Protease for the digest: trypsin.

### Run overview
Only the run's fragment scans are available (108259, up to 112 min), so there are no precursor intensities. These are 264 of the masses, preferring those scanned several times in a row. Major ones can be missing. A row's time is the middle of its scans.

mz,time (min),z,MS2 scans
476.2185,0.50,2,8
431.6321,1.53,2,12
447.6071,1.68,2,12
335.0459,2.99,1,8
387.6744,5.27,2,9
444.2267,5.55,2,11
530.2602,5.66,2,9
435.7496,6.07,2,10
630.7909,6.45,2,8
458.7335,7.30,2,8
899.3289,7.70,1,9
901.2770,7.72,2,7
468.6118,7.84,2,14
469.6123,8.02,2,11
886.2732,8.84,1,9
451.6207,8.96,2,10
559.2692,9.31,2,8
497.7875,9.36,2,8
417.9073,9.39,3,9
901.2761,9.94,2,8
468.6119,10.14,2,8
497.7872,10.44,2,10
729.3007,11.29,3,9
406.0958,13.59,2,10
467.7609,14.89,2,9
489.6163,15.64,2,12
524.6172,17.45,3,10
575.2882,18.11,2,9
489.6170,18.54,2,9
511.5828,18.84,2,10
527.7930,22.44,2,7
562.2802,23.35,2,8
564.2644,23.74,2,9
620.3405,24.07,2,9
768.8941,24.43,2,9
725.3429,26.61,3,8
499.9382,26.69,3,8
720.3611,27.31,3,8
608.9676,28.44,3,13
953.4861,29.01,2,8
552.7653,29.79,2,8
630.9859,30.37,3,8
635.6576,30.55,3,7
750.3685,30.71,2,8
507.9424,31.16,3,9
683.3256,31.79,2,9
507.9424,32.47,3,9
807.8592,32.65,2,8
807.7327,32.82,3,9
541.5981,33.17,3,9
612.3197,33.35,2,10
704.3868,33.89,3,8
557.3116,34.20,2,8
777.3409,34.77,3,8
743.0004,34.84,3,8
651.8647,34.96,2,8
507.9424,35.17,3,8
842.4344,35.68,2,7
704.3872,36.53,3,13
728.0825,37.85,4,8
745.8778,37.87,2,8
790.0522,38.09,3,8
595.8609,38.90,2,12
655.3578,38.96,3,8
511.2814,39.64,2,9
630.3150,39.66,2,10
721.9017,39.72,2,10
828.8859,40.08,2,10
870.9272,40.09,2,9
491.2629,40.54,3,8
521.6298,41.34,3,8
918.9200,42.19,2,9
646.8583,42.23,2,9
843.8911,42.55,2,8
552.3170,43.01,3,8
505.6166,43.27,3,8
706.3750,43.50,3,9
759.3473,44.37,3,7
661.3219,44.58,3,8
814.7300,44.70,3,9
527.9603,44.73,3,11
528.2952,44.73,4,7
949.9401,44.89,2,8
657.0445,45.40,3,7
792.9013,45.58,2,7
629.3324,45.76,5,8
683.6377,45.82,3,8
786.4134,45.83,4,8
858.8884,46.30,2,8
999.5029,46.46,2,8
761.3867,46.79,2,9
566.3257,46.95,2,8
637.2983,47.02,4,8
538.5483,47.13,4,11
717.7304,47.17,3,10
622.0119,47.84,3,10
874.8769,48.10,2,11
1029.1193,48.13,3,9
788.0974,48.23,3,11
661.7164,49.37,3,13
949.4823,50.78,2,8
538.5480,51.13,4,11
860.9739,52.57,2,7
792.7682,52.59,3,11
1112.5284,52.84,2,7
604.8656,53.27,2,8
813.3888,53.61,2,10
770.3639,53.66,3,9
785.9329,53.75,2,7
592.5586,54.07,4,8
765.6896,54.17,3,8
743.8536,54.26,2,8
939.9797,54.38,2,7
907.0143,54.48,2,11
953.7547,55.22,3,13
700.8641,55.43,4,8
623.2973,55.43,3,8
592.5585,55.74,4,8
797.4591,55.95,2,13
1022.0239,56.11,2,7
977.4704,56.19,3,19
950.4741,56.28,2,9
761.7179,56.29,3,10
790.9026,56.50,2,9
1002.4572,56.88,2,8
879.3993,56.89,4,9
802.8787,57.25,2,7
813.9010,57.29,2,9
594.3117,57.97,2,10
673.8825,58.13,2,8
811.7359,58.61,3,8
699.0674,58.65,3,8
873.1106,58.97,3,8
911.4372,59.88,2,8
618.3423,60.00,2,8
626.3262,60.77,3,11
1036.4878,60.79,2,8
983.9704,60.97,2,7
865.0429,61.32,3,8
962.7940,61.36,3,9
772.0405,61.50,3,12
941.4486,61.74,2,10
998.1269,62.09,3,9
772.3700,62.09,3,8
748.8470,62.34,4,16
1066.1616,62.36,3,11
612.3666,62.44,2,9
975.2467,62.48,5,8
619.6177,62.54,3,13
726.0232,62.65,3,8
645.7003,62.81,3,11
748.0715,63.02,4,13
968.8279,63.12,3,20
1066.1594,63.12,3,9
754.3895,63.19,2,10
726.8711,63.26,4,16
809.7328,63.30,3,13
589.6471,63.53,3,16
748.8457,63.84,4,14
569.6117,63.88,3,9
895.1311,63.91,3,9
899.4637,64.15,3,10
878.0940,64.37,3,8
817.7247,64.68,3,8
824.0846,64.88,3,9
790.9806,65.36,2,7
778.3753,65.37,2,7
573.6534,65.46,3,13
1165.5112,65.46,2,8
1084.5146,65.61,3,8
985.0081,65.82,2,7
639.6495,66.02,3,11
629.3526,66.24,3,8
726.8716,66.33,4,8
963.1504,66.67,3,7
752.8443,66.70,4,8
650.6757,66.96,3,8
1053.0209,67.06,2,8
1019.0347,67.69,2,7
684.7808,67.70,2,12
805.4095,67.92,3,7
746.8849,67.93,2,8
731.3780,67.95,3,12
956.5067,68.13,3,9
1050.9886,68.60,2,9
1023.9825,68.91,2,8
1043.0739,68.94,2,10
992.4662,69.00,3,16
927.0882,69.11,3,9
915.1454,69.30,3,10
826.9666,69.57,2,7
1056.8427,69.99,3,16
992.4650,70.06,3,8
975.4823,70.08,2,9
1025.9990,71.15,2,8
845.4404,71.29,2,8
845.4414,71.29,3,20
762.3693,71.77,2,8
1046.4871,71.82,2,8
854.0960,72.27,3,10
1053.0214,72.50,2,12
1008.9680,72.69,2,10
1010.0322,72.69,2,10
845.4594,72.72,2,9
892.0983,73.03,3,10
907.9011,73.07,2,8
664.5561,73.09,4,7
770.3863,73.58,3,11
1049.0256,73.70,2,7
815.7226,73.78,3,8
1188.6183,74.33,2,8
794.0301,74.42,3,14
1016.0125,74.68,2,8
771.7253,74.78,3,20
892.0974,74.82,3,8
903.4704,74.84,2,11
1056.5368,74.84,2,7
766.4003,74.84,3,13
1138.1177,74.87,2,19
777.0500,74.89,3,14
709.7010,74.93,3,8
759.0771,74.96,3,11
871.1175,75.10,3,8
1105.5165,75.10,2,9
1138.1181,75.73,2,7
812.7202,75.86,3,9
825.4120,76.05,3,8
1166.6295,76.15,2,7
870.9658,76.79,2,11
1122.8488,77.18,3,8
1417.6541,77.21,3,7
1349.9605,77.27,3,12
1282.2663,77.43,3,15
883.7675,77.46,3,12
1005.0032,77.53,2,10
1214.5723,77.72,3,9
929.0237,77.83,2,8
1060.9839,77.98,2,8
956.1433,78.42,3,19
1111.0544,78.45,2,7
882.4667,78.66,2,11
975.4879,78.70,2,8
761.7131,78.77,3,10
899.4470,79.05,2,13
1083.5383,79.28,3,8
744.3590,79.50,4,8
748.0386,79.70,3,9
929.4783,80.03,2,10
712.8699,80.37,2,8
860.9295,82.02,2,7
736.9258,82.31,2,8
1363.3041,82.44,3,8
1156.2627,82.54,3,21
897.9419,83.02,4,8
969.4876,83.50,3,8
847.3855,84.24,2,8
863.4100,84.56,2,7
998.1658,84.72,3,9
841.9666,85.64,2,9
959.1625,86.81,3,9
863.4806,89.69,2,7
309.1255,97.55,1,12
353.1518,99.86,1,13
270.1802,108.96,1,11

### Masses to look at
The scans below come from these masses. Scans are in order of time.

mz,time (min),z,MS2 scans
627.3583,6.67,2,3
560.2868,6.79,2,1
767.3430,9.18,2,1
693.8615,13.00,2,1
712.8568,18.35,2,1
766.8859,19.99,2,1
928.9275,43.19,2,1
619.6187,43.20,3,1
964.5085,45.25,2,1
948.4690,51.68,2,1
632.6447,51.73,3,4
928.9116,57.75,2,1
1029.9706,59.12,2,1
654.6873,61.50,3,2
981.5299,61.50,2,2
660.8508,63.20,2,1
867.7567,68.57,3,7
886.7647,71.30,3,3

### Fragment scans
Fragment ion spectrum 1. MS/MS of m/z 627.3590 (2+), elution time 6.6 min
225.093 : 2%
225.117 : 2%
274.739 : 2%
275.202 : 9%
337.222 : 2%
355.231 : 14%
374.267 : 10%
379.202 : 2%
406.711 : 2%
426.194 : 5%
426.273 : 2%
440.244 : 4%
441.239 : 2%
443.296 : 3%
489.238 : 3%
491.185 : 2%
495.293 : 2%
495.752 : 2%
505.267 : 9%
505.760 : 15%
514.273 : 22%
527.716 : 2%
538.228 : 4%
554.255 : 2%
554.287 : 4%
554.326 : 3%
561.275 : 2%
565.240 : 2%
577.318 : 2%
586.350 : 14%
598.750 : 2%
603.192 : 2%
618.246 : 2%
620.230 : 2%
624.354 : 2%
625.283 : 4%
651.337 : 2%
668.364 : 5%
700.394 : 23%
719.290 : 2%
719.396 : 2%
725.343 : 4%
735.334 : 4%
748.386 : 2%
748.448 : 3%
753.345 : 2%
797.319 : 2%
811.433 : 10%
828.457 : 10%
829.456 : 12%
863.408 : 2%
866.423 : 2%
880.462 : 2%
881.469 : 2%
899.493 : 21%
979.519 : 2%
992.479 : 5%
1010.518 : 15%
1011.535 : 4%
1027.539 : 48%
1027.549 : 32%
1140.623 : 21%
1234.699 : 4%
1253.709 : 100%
What each peak is: y2 at 275.202, y3 at 374.267, y5 at 586.350, y6 at 700.394, y7 at 828.457, y8 at 899.493, y9 at 1027.549, y9^2+ at 514.273, y10 at 1140.623, b3 at 355.231, b4 at 426.273, b5 at 554.326, b6 at 668.364, b8 at 880.462, b9 at 979.519, y7-NH3 at 811.433, y8-H2O at 881.469, y8-H2O^2+ at 441.239, y9-NH3 at 1010.518, y9-H2O^2+ at 505.267, y9-NH3^2+ at 505.760, b3-H2O at 337.222, b6-NH3 at 651.337, b7-NH3 at 748.386, b8-NH3 at 863.408, p at 1253.709, NPDV internal at 426.194, PDVK internal at 440.244
Candidate peptides:
#1 LIQAQNPDVKK, probability 99%

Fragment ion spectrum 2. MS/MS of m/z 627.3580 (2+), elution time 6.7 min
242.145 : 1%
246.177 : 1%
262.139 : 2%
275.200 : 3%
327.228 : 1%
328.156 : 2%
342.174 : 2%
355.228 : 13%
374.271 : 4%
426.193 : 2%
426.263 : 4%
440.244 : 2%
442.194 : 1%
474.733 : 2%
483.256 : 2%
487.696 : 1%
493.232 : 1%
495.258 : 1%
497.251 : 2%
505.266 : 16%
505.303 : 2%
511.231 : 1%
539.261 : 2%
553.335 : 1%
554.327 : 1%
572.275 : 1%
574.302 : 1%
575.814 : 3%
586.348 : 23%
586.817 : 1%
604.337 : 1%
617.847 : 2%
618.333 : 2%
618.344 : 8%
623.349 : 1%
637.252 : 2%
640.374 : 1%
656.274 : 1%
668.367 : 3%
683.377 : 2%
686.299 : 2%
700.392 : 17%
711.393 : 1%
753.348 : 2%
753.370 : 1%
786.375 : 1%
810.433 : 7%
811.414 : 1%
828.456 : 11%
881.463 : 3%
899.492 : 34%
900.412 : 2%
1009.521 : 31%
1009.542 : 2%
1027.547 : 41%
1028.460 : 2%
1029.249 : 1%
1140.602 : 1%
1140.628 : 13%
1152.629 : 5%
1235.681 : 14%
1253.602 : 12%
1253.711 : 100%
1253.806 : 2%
The same precursor as scan 1 and at about the same time. Shared peaks include scan 1's y2, y3, y5, y6, y7, y8, y9 and y10.
What each peak is: y2 at 275.200, y3 at 374.271, y5 at 586.348, y6 at 700.392, y7 at 828.456, y8 at 899.492, y9 at 1027.547, y10 at 1140.628, b3 at 355.228, b4 at 426.263, b5 at 554.327, b6 at 668.367, y6-NH3 at 683.377, y7-H2O at 810.433, y7-NH3 at 811.414, y8-H2O at 881.463, y9-H2O at 1009.542, y9-H2O^2+ at 505.266, a6 at 640.374, p-H2O^2+ at 618.344, p at 1253.711, NPDV internal at 426.193, PDVK internal at 440.244
Candidate peptides:
#1 LIQAQNPDVKK, probability 99%

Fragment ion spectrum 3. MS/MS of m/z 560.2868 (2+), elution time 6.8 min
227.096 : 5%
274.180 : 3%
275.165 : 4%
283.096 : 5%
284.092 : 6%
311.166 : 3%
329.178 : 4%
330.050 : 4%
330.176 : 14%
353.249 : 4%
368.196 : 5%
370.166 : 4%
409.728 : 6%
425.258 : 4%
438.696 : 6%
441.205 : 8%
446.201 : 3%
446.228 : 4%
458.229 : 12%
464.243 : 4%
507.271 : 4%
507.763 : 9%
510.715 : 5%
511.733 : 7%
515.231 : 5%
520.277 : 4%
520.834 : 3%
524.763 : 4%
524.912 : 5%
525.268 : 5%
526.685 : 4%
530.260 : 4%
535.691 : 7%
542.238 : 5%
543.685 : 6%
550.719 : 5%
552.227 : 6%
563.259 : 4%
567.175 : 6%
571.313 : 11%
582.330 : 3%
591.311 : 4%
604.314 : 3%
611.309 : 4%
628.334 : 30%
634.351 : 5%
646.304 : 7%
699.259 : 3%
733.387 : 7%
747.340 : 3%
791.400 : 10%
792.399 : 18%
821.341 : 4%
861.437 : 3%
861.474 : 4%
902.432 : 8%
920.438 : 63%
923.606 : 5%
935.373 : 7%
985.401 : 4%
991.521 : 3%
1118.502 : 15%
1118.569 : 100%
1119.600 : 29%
What each peak is: y4 at 458.229, y5 at 571.313, y6 at 628.334, y7 at 791.400, y8 at 920.438, b3 at 329.178, y3-NH3 at 370.166, y4-NH3 at 441.205, y6-NH3 at 611.309, y8-H2O at 902.432, b3-H2O at 311.166
Candidate peptides:
#1 AKEYGIAPDR, probability 99%

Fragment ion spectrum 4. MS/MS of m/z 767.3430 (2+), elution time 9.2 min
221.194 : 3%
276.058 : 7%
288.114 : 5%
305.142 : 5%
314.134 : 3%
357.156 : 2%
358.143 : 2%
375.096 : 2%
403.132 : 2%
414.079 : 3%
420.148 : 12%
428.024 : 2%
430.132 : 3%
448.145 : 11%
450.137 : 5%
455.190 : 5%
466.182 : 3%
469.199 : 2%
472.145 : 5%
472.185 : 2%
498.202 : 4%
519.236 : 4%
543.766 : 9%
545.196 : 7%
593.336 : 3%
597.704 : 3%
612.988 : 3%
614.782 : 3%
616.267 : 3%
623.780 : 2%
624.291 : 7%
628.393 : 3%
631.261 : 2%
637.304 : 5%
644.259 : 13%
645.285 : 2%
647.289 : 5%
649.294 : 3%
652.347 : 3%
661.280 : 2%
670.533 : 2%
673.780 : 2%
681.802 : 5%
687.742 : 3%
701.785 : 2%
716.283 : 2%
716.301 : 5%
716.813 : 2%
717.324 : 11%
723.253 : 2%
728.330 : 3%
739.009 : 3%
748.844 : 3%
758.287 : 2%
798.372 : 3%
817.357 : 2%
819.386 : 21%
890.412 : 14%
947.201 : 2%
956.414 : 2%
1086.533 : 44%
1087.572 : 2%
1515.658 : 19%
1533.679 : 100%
What each peak is: y4 at 519.236, y5 at 647.289, y7 at 819.386, y8 at 890.412, y10 at 1086.533, y10^2+ at 543.766, y11^2+ at 623.780, y13^2+ at 716.813, b3 at 288.114, b4 at 448.145, b5 at 545.196, b6 at 644.259, y11-H2O^2+ at 614.782, b4-H2O at 430.132, a4 at 420.148, a6 at 616.267, C[Carbamidomethyl]PV internal at 357.156
Candidate peptides:
#1 TADC[Carbamidomethyl]PVATAQNEEK, probability 99%

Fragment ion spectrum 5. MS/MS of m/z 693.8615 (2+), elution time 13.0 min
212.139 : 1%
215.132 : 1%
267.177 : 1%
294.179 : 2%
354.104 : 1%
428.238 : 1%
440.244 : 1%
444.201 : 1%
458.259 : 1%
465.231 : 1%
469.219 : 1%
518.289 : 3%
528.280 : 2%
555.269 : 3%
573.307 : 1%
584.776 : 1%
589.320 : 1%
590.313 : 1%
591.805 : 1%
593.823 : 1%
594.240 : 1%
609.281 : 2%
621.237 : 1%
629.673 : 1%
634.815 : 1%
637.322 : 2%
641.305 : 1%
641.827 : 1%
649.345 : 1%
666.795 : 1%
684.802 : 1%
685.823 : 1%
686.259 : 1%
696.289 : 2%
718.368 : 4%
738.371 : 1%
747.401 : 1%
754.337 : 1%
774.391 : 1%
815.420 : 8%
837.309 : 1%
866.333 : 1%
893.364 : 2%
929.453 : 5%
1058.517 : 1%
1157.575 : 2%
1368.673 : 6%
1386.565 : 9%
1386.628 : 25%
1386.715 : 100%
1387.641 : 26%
What each peak is: y4 at 518.289, y5 at 589.320, y6 at 718.368, y7 at 815.420, y8 at 929.453, y8^2+ at 465.231, y9 at 1058.517, y10 at 1157.575, b4 at 458.259, y11-NH3^2+ at 634.815, b2-H2O at 212.139, b4-H2O at 440.244, b5-NH3 at 555.269, p at 1386.715
Candidate peptides:
#1 TKVENPEAEITR, probability 90%

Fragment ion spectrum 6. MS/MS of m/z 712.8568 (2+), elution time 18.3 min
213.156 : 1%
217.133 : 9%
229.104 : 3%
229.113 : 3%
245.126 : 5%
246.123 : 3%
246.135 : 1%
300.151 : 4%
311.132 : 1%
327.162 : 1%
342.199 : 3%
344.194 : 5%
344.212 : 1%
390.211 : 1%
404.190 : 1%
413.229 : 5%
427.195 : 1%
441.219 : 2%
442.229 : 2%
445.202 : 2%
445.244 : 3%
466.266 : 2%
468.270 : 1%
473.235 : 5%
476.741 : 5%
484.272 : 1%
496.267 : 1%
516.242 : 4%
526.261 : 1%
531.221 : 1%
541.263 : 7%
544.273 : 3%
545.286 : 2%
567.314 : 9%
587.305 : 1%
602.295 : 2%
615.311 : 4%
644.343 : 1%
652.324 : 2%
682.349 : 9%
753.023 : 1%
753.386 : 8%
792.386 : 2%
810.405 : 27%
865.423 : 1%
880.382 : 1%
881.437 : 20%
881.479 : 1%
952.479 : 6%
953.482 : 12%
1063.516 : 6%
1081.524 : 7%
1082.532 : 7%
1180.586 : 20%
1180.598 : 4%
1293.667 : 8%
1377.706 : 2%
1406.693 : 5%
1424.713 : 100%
What each peak is: y3 at 466.266, y4 at 567.314, y5 at 682.349, y6 at 753.386, y7 at 810.405, y8 at 881.437, y8^2+ at 441.219, y9 at 952.479, y9^2+ at 476.741, y10 at 1081.524, y10^2+ at 541.263, y11 at 1180.598, y12 at 1293.667, b2 at 245.126, b3 at 344.194, b4 at 473.235, b5 at 544.273, b6 at 615.311, y7-H2O at 792.386, y10-H2O at 1063.516, b5-H2O at 526.261, a2 at 217.133, a4 at 445.244, p at 1424.713, LV internal at 213.156, VEA internal at 300.151, LVE internal at 342.199, y10 isotope at 1082.532
Candidate peptides:
#1 MLVEAAGADTYKR, probability 99%

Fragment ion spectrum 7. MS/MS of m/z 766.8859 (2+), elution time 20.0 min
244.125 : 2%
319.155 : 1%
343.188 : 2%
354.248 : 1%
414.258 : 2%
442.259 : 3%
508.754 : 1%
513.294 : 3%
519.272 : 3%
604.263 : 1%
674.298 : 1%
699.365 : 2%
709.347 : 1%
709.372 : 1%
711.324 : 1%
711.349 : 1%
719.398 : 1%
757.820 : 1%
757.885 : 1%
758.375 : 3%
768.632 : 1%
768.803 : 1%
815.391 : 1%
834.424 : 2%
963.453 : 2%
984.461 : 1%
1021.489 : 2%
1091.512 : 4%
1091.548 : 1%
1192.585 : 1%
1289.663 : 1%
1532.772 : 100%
What each peak is: y3 at 319.155, y5 at 519.272, y7 at 719.398, y8 at 834.424, y9 at 963.453, y11 at 1091.512, y13 at 1289.663, y14^2+ at 709.372, b2 at 244.125, b3 at 343.188, b4 at 442.259, b5 at 513.294, b7 at 699.365, p-H2O^2+ at 757.885, p-NH3^2+ at 758.375, p at 1532.772
Candidate peptides:
#1 DKVVAGEDSITVDGK, probability 99%

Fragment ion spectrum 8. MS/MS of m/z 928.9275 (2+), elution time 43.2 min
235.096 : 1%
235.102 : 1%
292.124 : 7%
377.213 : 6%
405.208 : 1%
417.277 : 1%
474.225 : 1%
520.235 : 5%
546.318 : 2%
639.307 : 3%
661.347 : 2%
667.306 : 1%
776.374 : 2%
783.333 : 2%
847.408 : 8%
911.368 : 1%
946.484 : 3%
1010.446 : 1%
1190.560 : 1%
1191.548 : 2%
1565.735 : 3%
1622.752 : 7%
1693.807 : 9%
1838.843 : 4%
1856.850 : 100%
What each peak is: y4 at 417.277, y5 at 546.318, y6 at 661.347, y7 at 776.374, y8 at 847.408, y9 at 946.484, y11 at 1190.560, y14 at 1565.735, y15 at 1622.752, y16 at 1693.807, b2 at 235.102, b3 at 292.124, b4 at 405.208, b5 at 520.235, b6 at 667.306, b8 at 911.368, b9 at 1010.446, a4 at 377.213, a6 at 639.307, p at 1856.850
Candidate peptides:
#1 YAGIDFDEVADDEAAKK, probability 99%

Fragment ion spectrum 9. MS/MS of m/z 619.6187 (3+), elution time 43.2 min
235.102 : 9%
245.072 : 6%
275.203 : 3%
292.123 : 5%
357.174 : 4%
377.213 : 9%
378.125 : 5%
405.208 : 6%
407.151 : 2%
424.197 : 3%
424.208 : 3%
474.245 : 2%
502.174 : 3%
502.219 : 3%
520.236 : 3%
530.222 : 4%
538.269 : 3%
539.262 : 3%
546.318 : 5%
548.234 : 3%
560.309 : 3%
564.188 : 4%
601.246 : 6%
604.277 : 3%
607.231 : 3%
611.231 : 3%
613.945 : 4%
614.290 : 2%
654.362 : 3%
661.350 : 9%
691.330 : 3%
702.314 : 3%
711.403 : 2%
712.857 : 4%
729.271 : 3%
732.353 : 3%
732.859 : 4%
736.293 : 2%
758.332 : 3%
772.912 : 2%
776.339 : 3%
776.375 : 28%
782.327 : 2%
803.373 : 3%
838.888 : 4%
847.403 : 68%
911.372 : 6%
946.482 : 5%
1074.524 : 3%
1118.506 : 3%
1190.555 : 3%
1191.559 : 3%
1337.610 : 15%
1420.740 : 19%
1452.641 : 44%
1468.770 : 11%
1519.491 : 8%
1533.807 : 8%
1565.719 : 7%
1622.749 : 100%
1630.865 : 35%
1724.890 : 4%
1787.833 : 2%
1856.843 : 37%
Same neutral mass as scan 8, in a different charge state and at about the same time. Shared peaks include that scan's y5, y6, y7, y8, y9, y11, y14 and y15.
What each peak is: y2 at 275.203, y5 at 546.318, y6 at 661.350, y7 at 776.375, y8 at 847.403, y8^2+ at 424.208, y9 at 946.482, y10^2+ at 538.269, y11 at 1190.555, y12 at 1337.610, y13 at 1452.641, y14 at 1565.719, y15 at 1622.749, b2 at 235.102, b3 at 292.123, b4 at 405.208, b5 at 520.236, b7 at 782.327, b8 at 911.372, y15-NH3^2+ at 803.373, y16-NH3^2+ at 838.888, b5-H2O at 502.219, a4 at 377.213, p-NH3^3+ at 613.945, p at 1856.843, AGID internal at 357.174, DFD internal at 378.125, y11 isotope at 1191.559
Candidate peptides:
#1 YAGIDFDEVADDEAAKK, probability 99%

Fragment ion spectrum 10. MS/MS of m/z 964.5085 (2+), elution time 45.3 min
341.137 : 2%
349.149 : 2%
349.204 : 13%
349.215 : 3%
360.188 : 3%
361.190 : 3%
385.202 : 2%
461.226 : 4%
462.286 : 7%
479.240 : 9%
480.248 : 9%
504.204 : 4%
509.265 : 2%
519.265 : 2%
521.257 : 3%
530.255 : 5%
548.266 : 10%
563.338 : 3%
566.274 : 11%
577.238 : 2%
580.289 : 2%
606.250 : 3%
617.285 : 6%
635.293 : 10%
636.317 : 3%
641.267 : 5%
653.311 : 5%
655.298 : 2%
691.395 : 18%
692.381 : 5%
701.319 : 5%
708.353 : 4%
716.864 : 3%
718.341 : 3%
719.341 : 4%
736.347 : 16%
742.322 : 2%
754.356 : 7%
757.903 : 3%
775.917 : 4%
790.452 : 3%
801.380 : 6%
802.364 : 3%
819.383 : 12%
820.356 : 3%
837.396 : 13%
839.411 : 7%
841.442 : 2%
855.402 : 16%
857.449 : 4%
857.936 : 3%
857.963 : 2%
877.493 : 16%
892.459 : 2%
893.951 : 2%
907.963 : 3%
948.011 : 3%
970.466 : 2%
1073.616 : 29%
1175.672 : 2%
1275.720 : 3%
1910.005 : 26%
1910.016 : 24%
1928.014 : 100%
What each peak is: y3 at 349.204, y4 at 462.286, y5 at 563.338, y7 at 691.395, y8 at 790.452, y9 at 877.493, y11 at 1073.616, y13 at 1275.720, y16^2+ at 775.917, y17^2+ at 857.449, y18^2+ at 907.963, b4 at 479.240, b5 at 566.274, b6 at 653.311, b7 at 754.356, b8 at 855.402, y15-NH3^2+ at 716.864, b3-H2O at 360.188, b5-H2O at 548.266, b6-H2O at 635.293, b7-H2O at 736.347, b8-H2O at 837.396, p at 1928.014
Candidate peptides:
#1 LTYTSSTTPVSVGATITTK, probability 99%

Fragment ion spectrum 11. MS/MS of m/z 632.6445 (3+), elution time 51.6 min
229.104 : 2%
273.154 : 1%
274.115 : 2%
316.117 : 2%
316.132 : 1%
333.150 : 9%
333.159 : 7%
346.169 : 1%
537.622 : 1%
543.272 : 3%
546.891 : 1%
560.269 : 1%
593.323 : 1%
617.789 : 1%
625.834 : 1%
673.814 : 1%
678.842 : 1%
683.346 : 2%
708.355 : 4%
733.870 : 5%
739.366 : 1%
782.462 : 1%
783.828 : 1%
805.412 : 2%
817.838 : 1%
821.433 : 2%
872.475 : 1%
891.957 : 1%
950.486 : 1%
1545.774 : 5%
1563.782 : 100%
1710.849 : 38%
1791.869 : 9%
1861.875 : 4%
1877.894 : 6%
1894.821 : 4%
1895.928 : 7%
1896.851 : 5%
What each peak is: y5 at 593.323, y6 at 708.355, y7 at 821.433, y8 at 950.486, y11^2+ at 625.834, y12^2+ at 683.346, y13^2+ at 733.870, y14 at 1563.782, y15 at 1710.849, b3 at 333.159, y6-NH3^2+ at 346.169, y14-H2O at 1545.774, b3-NH3 at 316.132, p at 1895.928, PTDTK internal at 543.272
Candidate peptides:
#1 NAFPTDTKAELDFVEAK, probability 99%

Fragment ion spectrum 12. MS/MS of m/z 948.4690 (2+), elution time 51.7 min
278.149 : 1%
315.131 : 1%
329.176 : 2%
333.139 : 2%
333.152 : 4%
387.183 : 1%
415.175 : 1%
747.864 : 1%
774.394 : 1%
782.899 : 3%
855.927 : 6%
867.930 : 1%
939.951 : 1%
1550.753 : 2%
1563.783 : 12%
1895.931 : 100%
What each peak is: y14 at 1563.783, y15^2+ at 855.927, b3 at 333.152, y3-H2O at 329.176, p-NH3^2+ at 939.951, p at 1895.931
Candidate peptides:
#1 NAFPTDTKAELDFVEAK, probability 60%

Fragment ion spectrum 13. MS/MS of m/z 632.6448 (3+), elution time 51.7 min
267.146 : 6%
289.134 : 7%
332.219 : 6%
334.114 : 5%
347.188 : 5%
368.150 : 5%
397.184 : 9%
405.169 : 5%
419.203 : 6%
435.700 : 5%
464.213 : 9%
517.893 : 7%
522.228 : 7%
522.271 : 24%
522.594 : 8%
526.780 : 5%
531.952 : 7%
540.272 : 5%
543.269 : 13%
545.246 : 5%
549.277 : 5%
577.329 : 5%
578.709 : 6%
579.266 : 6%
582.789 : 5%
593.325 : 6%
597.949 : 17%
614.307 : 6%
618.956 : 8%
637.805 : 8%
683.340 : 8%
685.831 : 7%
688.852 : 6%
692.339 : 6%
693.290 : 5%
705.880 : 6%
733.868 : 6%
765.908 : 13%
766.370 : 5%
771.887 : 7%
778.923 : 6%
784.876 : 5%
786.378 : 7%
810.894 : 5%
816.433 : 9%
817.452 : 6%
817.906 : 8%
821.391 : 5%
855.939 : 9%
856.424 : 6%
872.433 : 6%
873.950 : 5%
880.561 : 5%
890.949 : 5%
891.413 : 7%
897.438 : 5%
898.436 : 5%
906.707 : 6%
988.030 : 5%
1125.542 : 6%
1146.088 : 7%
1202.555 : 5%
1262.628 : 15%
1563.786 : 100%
The same precursor as scan 11 and at about the same time. The peaks in common include scan 11's y5, y12^2+, y13^2+ and y14.
What each peak is: y3 at 347.188, y5 at 593.325, y12^2+ at 683.340, y13^2+ at 733.868, y14 at 1563.786, y15^2+ at 855.939, b14-H2O^2+ at 766.370, PTDTKA internal at 614.307
Candidate peptides:
#1 NAFPTDTKAELDFVEAK, probability 70%

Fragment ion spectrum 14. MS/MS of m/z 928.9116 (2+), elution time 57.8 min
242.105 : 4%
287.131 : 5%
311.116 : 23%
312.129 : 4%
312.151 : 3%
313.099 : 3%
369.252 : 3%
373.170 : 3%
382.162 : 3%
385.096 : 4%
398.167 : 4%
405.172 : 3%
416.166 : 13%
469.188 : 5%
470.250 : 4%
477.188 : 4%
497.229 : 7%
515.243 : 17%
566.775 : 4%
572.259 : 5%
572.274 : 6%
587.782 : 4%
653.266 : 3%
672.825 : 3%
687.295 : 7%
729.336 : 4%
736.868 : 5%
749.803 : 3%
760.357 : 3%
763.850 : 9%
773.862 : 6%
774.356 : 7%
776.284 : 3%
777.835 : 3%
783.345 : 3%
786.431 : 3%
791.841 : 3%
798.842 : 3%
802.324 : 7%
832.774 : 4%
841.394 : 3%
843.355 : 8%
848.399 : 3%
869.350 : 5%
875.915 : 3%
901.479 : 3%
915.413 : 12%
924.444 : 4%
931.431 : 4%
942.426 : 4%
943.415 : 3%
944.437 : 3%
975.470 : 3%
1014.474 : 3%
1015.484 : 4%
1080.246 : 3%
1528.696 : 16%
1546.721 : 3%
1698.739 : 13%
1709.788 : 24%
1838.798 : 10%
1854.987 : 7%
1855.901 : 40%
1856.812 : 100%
What each peak is: y3 at 382.162, y4 at 469.188, y7 at 843.355, y8 at 942.426, y15 at 1698.739, b3 at 287.131, b5 at 515.243, b6 at 572.274, b7 at 687.295, b8 at 802.324, b9 at 915.413, b10 at 1014.474, b15 at 1546.721, b15^2+ at 773.862, b16 at 1709.788, b4-H2O at 398.167, b5-H2O at 497.229, b14-H2O^2+ at 729.336, b15-H2O at 1528.696, b10 isotope at 1015.484
Candidate peptides:
#1 SAQEVGDDIVDKMSAYE, probability 99%

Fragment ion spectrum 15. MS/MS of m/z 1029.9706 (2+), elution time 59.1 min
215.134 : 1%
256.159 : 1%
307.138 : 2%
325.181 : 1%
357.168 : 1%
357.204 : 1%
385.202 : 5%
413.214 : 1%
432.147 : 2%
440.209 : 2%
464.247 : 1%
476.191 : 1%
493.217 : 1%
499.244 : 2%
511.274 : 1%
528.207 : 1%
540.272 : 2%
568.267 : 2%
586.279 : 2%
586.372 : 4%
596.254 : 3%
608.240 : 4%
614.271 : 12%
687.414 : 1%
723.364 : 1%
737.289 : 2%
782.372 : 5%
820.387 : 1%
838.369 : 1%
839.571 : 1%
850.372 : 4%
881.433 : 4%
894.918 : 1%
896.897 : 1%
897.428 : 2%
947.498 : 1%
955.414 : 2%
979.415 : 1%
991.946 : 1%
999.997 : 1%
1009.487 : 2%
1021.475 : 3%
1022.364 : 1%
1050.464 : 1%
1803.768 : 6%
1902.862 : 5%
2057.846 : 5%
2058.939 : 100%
What each peak is: y2 at 307.138, y3 at 493.217, y4 at 608.240, y5 at 737.289, y6 at 850.372, y7 at 979.415, y8 at 1050.464, y16 at 1803.768, y17 at 1902.862, b3 at 256.159, b4 at 385.202, b6 at 499.244, b7 at 614.271, b9 at 782.372, b10 at 881.433, b11 at 1009.487, y3-NH3 at 476.191, b7-H2O at 596.254, a7 at 586.279, p-NH3^2+ at 1021.475, p at 2058.939
Candidate peptides:
#1 GVVEGGDPAVQAEIEDWC[Carbamidomethyl]K, probability 99%

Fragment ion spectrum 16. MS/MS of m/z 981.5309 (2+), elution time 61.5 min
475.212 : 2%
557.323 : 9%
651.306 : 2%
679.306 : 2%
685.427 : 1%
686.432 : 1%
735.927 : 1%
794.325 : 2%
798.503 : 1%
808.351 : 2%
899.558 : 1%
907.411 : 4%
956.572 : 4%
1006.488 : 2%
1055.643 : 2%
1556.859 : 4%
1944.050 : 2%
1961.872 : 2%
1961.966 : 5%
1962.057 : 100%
What each peak is: y5 at 557.323, y6 at 685.427, y7 at 798.503, y8 at 899.558, y9 at 956.572, y10 at 1055.643, y14 at 1556.859, b5 at 679.306, b6 at 808.351, b7 at 907.411, b8 at 1006.488, b4-H2O at 475.212, a5 at 651.306, p at 1962.057
Candidate peptides:
#1 LYESWEVVGTLKPEIAK, probability 99%

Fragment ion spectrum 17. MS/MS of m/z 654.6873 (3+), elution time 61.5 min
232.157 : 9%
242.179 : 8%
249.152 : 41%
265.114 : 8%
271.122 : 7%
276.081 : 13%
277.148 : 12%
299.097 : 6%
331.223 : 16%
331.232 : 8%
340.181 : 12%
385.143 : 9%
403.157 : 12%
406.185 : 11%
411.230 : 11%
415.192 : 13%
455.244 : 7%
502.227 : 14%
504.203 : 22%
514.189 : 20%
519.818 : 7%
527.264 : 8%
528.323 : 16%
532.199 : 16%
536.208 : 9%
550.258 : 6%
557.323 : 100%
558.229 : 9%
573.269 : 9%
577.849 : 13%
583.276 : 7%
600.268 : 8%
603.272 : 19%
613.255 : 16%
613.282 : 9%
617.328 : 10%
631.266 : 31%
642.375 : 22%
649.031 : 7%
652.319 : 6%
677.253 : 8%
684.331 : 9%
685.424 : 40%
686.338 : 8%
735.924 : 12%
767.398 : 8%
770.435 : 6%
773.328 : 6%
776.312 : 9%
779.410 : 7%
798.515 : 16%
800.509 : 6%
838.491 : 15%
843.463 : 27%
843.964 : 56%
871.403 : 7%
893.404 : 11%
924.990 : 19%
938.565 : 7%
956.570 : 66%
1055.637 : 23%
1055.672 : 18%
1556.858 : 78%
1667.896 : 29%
The same neutral mass as scan 16, in a different charge state and at about the same time. Recurring here: that scan's y5, y6, y7, y9, y10 and y14.
What each peak is: y3 at 331.232, y5 at 557.323, y6 at 685.424, y7 at 798.515, y9 at 956.570, y10 at 1055.637, y10^2+ at 528.323, y11^2+ at 577.849, y12^2+ at 642.375, y14 at 1556.858, y15^2+ at 843.463, y16^2+ at 924.990, b2 at 277.148, y9-H2O at 938.565, y10-NH3^2+ at 519.818, y14-NH3^2+ at 770.435, y15-H2O at 1667.896, ESW internal at 403.157, WEV internal at 415.192, SWEV internal at 502.227, ESWE internal at 532.199
Candidate peptides:
#1 LYESWEVVGTLKPEIAK, probability 99%

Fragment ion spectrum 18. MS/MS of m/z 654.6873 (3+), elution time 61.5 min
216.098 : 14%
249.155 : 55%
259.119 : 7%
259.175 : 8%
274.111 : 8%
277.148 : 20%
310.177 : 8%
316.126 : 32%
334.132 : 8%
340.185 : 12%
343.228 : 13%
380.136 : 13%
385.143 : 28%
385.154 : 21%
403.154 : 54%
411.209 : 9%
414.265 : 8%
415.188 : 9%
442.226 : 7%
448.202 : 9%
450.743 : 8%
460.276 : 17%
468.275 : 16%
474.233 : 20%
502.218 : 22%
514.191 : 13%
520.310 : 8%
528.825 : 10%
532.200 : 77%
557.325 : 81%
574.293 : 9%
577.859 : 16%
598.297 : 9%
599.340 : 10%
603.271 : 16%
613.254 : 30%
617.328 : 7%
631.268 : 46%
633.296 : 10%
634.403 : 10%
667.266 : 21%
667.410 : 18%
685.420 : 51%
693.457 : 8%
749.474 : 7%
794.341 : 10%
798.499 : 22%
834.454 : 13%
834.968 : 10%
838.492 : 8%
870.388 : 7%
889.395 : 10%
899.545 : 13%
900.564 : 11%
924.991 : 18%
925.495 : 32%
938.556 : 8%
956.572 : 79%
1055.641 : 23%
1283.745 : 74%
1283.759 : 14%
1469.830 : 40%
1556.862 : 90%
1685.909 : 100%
The same precursor as scan 17 and at about the same time. Shared peaks include that scan's y5, y6, y7, y9, y10, y11^2+, y14 and y16^2+.
What each peak is: y4 at 460.276, y5 at 557.325, y6 at 685.420, y7 at 798.499, y8 at 899.545, y9 at 956.572, y10 at 1055.641, y11^2+ at 577.859, y12 at 1283.759, y13 at 1469.830, y14 at 1556.862, y15 at 1685.909, y16^2+ at 924.991, y6-H2O at 667.410, y9-H2O at 938.556, y15-H2O^2+ at 834.454, b7-H2O at 889.395, a2 at 249.155, WE internal at 316.126, PEI internal at 340.185, ESWE internal at 532.200, y16^2+ isotope at 925.495
Candidate peptides:
#1 LYESWEVVGTLKPEIAK, probability 99%

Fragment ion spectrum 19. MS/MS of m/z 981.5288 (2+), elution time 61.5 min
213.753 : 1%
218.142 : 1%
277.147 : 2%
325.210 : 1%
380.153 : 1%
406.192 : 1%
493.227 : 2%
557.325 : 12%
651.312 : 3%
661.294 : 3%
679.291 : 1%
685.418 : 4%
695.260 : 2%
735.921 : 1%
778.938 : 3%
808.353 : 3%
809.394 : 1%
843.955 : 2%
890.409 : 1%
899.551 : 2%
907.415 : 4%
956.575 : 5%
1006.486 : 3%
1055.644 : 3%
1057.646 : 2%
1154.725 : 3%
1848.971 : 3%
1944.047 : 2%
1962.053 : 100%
The same neutral mass as scan 17, in a different charge state and at about the same time. Shared peaks include that scan's y5, y6, y9 and y10.
What each peak is: y5 at 557.325, y6 at 685.418, y8 at 899.551, y9 at 956.575, y10 at 1055.644, y11 at 1154.725, y14^2+ at 778.938, y16 at 1848.971, b3 at 406.192, b4 at 493.227, b6 at 808.353, b7 at 907.415, b8 at 1006.486, b5-H2O at 661.294, p at 1962.053
Candidate peptides:
#1 LYESWEVVGTLKPEIAK, probability 99%

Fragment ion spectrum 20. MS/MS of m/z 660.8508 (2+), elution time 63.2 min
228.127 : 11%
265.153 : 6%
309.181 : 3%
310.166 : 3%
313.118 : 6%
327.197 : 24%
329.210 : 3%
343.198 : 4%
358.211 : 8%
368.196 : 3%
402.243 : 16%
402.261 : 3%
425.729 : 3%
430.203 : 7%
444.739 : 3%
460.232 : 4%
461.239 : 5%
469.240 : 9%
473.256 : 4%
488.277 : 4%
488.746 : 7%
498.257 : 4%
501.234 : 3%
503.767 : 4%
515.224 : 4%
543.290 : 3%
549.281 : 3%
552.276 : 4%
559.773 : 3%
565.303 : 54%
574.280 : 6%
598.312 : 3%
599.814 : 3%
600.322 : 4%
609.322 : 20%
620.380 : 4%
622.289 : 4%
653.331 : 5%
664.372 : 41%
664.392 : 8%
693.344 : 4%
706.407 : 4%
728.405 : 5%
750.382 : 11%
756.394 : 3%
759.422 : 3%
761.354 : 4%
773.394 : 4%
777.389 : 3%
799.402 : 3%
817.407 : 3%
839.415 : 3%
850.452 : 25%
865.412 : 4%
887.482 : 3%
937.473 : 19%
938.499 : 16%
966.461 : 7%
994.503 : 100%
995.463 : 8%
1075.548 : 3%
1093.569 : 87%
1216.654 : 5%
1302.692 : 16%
What each peak is: y3 at 402.243, y4 at 565.303, y5 at 664.372, y6 at 850.452, y6^2+ at 425.729, y7 at 937.473, y7^2+ at 469.240, y8 at 994.503, y9 at 1093.569, b3 at 327.197, b7 at 756.394, y7-H2O^2+ at 460.232, y8-H2O^2+ at 488.746, y9-H2O at 1075.548, a7 at 728.405, VGSW internal at 430.203
Candidate peptides:
#1 NLVGSWVYNLR, probability 99%

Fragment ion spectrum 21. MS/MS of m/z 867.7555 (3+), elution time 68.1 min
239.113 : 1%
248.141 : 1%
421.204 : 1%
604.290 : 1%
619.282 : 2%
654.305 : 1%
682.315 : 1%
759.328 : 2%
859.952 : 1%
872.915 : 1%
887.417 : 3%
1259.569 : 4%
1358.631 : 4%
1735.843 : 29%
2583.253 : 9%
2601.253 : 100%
What each peak is: y7 at 887.417, b2 at 239.113, b12 at 1259.569, b13 at 1358.631, y16-NH3^2+ at 872.915, p at 2601.253
Candidate peptides:
#1 HTC[Carbamidomethyl]GGTLIASNFVLTAAHC[Carbamidomethyl]ISNTR, probability 60%

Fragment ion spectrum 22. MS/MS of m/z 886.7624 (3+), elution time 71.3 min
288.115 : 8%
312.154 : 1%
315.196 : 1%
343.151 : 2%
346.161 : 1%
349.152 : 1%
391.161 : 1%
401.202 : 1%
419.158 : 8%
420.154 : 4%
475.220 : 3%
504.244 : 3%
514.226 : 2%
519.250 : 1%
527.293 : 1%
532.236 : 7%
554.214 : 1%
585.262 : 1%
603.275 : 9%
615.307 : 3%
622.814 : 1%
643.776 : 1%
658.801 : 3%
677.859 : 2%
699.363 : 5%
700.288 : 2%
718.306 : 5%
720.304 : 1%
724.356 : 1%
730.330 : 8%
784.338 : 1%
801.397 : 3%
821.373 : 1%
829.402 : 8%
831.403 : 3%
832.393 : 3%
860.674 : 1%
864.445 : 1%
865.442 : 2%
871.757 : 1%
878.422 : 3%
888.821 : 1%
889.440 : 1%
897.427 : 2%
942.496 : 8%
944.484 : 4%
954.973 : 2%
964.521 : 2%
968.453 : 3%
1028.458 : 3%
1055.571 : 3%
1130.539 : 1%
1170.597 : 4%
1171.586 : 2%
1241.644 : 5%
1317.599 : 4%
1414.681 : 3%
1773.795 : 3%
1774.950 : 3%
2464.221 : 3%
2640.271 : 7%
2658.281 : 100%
What each peak is: y10 at 1130.539, y23 at 2464.221, b7 at 784.338, b8 at 897.427, b9 at 968.453, b11^2+ at 585.262, b12^2+ at 658.801, b18^2+ at 954.973, b10-H2O^2+ at 519.250, p at 2658.281
Candidate peptides:
#1 [Carbamidomethyl]-HTC[Carbamidomethyl]GGTLIASNFVLTAAHC[Carbamidomethyl]ISNTR, probability 20%
#2 H[Carbamidomethyl]TC[Carbamidomethyl]GGTLIASNFVLTAAHC[Carbamidomethyl]ISNTR, probability 10%

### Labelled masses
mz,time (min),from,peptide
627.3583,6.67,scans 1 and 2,LIQAQNPDVKK
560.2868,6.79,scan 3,AKEYGIAPDR
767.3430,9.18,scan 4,TADC[Carbamidomethyl]PVATAQNEEK
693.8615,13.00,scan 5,TKVENPEAEITR
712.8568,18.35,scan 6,MLVEAAGADTYKR
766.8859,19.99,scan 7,DKVVAGEDSITVDGK
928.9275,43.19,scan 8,YAGIDFDEVADDEAAKK
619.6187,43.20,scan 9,YAGIDFDEVADDEAAKK
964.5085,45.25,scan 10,LTYTSSTTPVSVGATITTK
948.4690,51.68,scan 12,NAFPTDTKAELDFVEAK (uncertain)
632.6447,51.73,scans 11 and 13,NAFPTDTKAELDFVEAK
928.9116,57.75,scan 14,SAQEVGDDIVDKMSAYE
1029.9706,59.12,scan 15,GVVEGGDPAVQAEIEDWC[Carbamidomethyl]K
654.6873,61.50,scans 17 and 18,LYESWEVVGTLKPEIAK
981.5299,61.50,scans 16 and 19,LYESWEVVGTLKPEIAK
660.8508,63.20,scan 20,NLVGSWVYNLR
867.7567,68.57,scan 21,HTC[Carbamidomethyl]GGTLIASNFVLTAAHC[Carbamidomethyl]ISNTR (uncertain)
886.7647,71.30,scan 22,[Carbamidomethyl]-HTC[Carbamidomethyl]GGTLIASNFVLTAAHC[Carbamidomethyl]ISNTR (only a guess)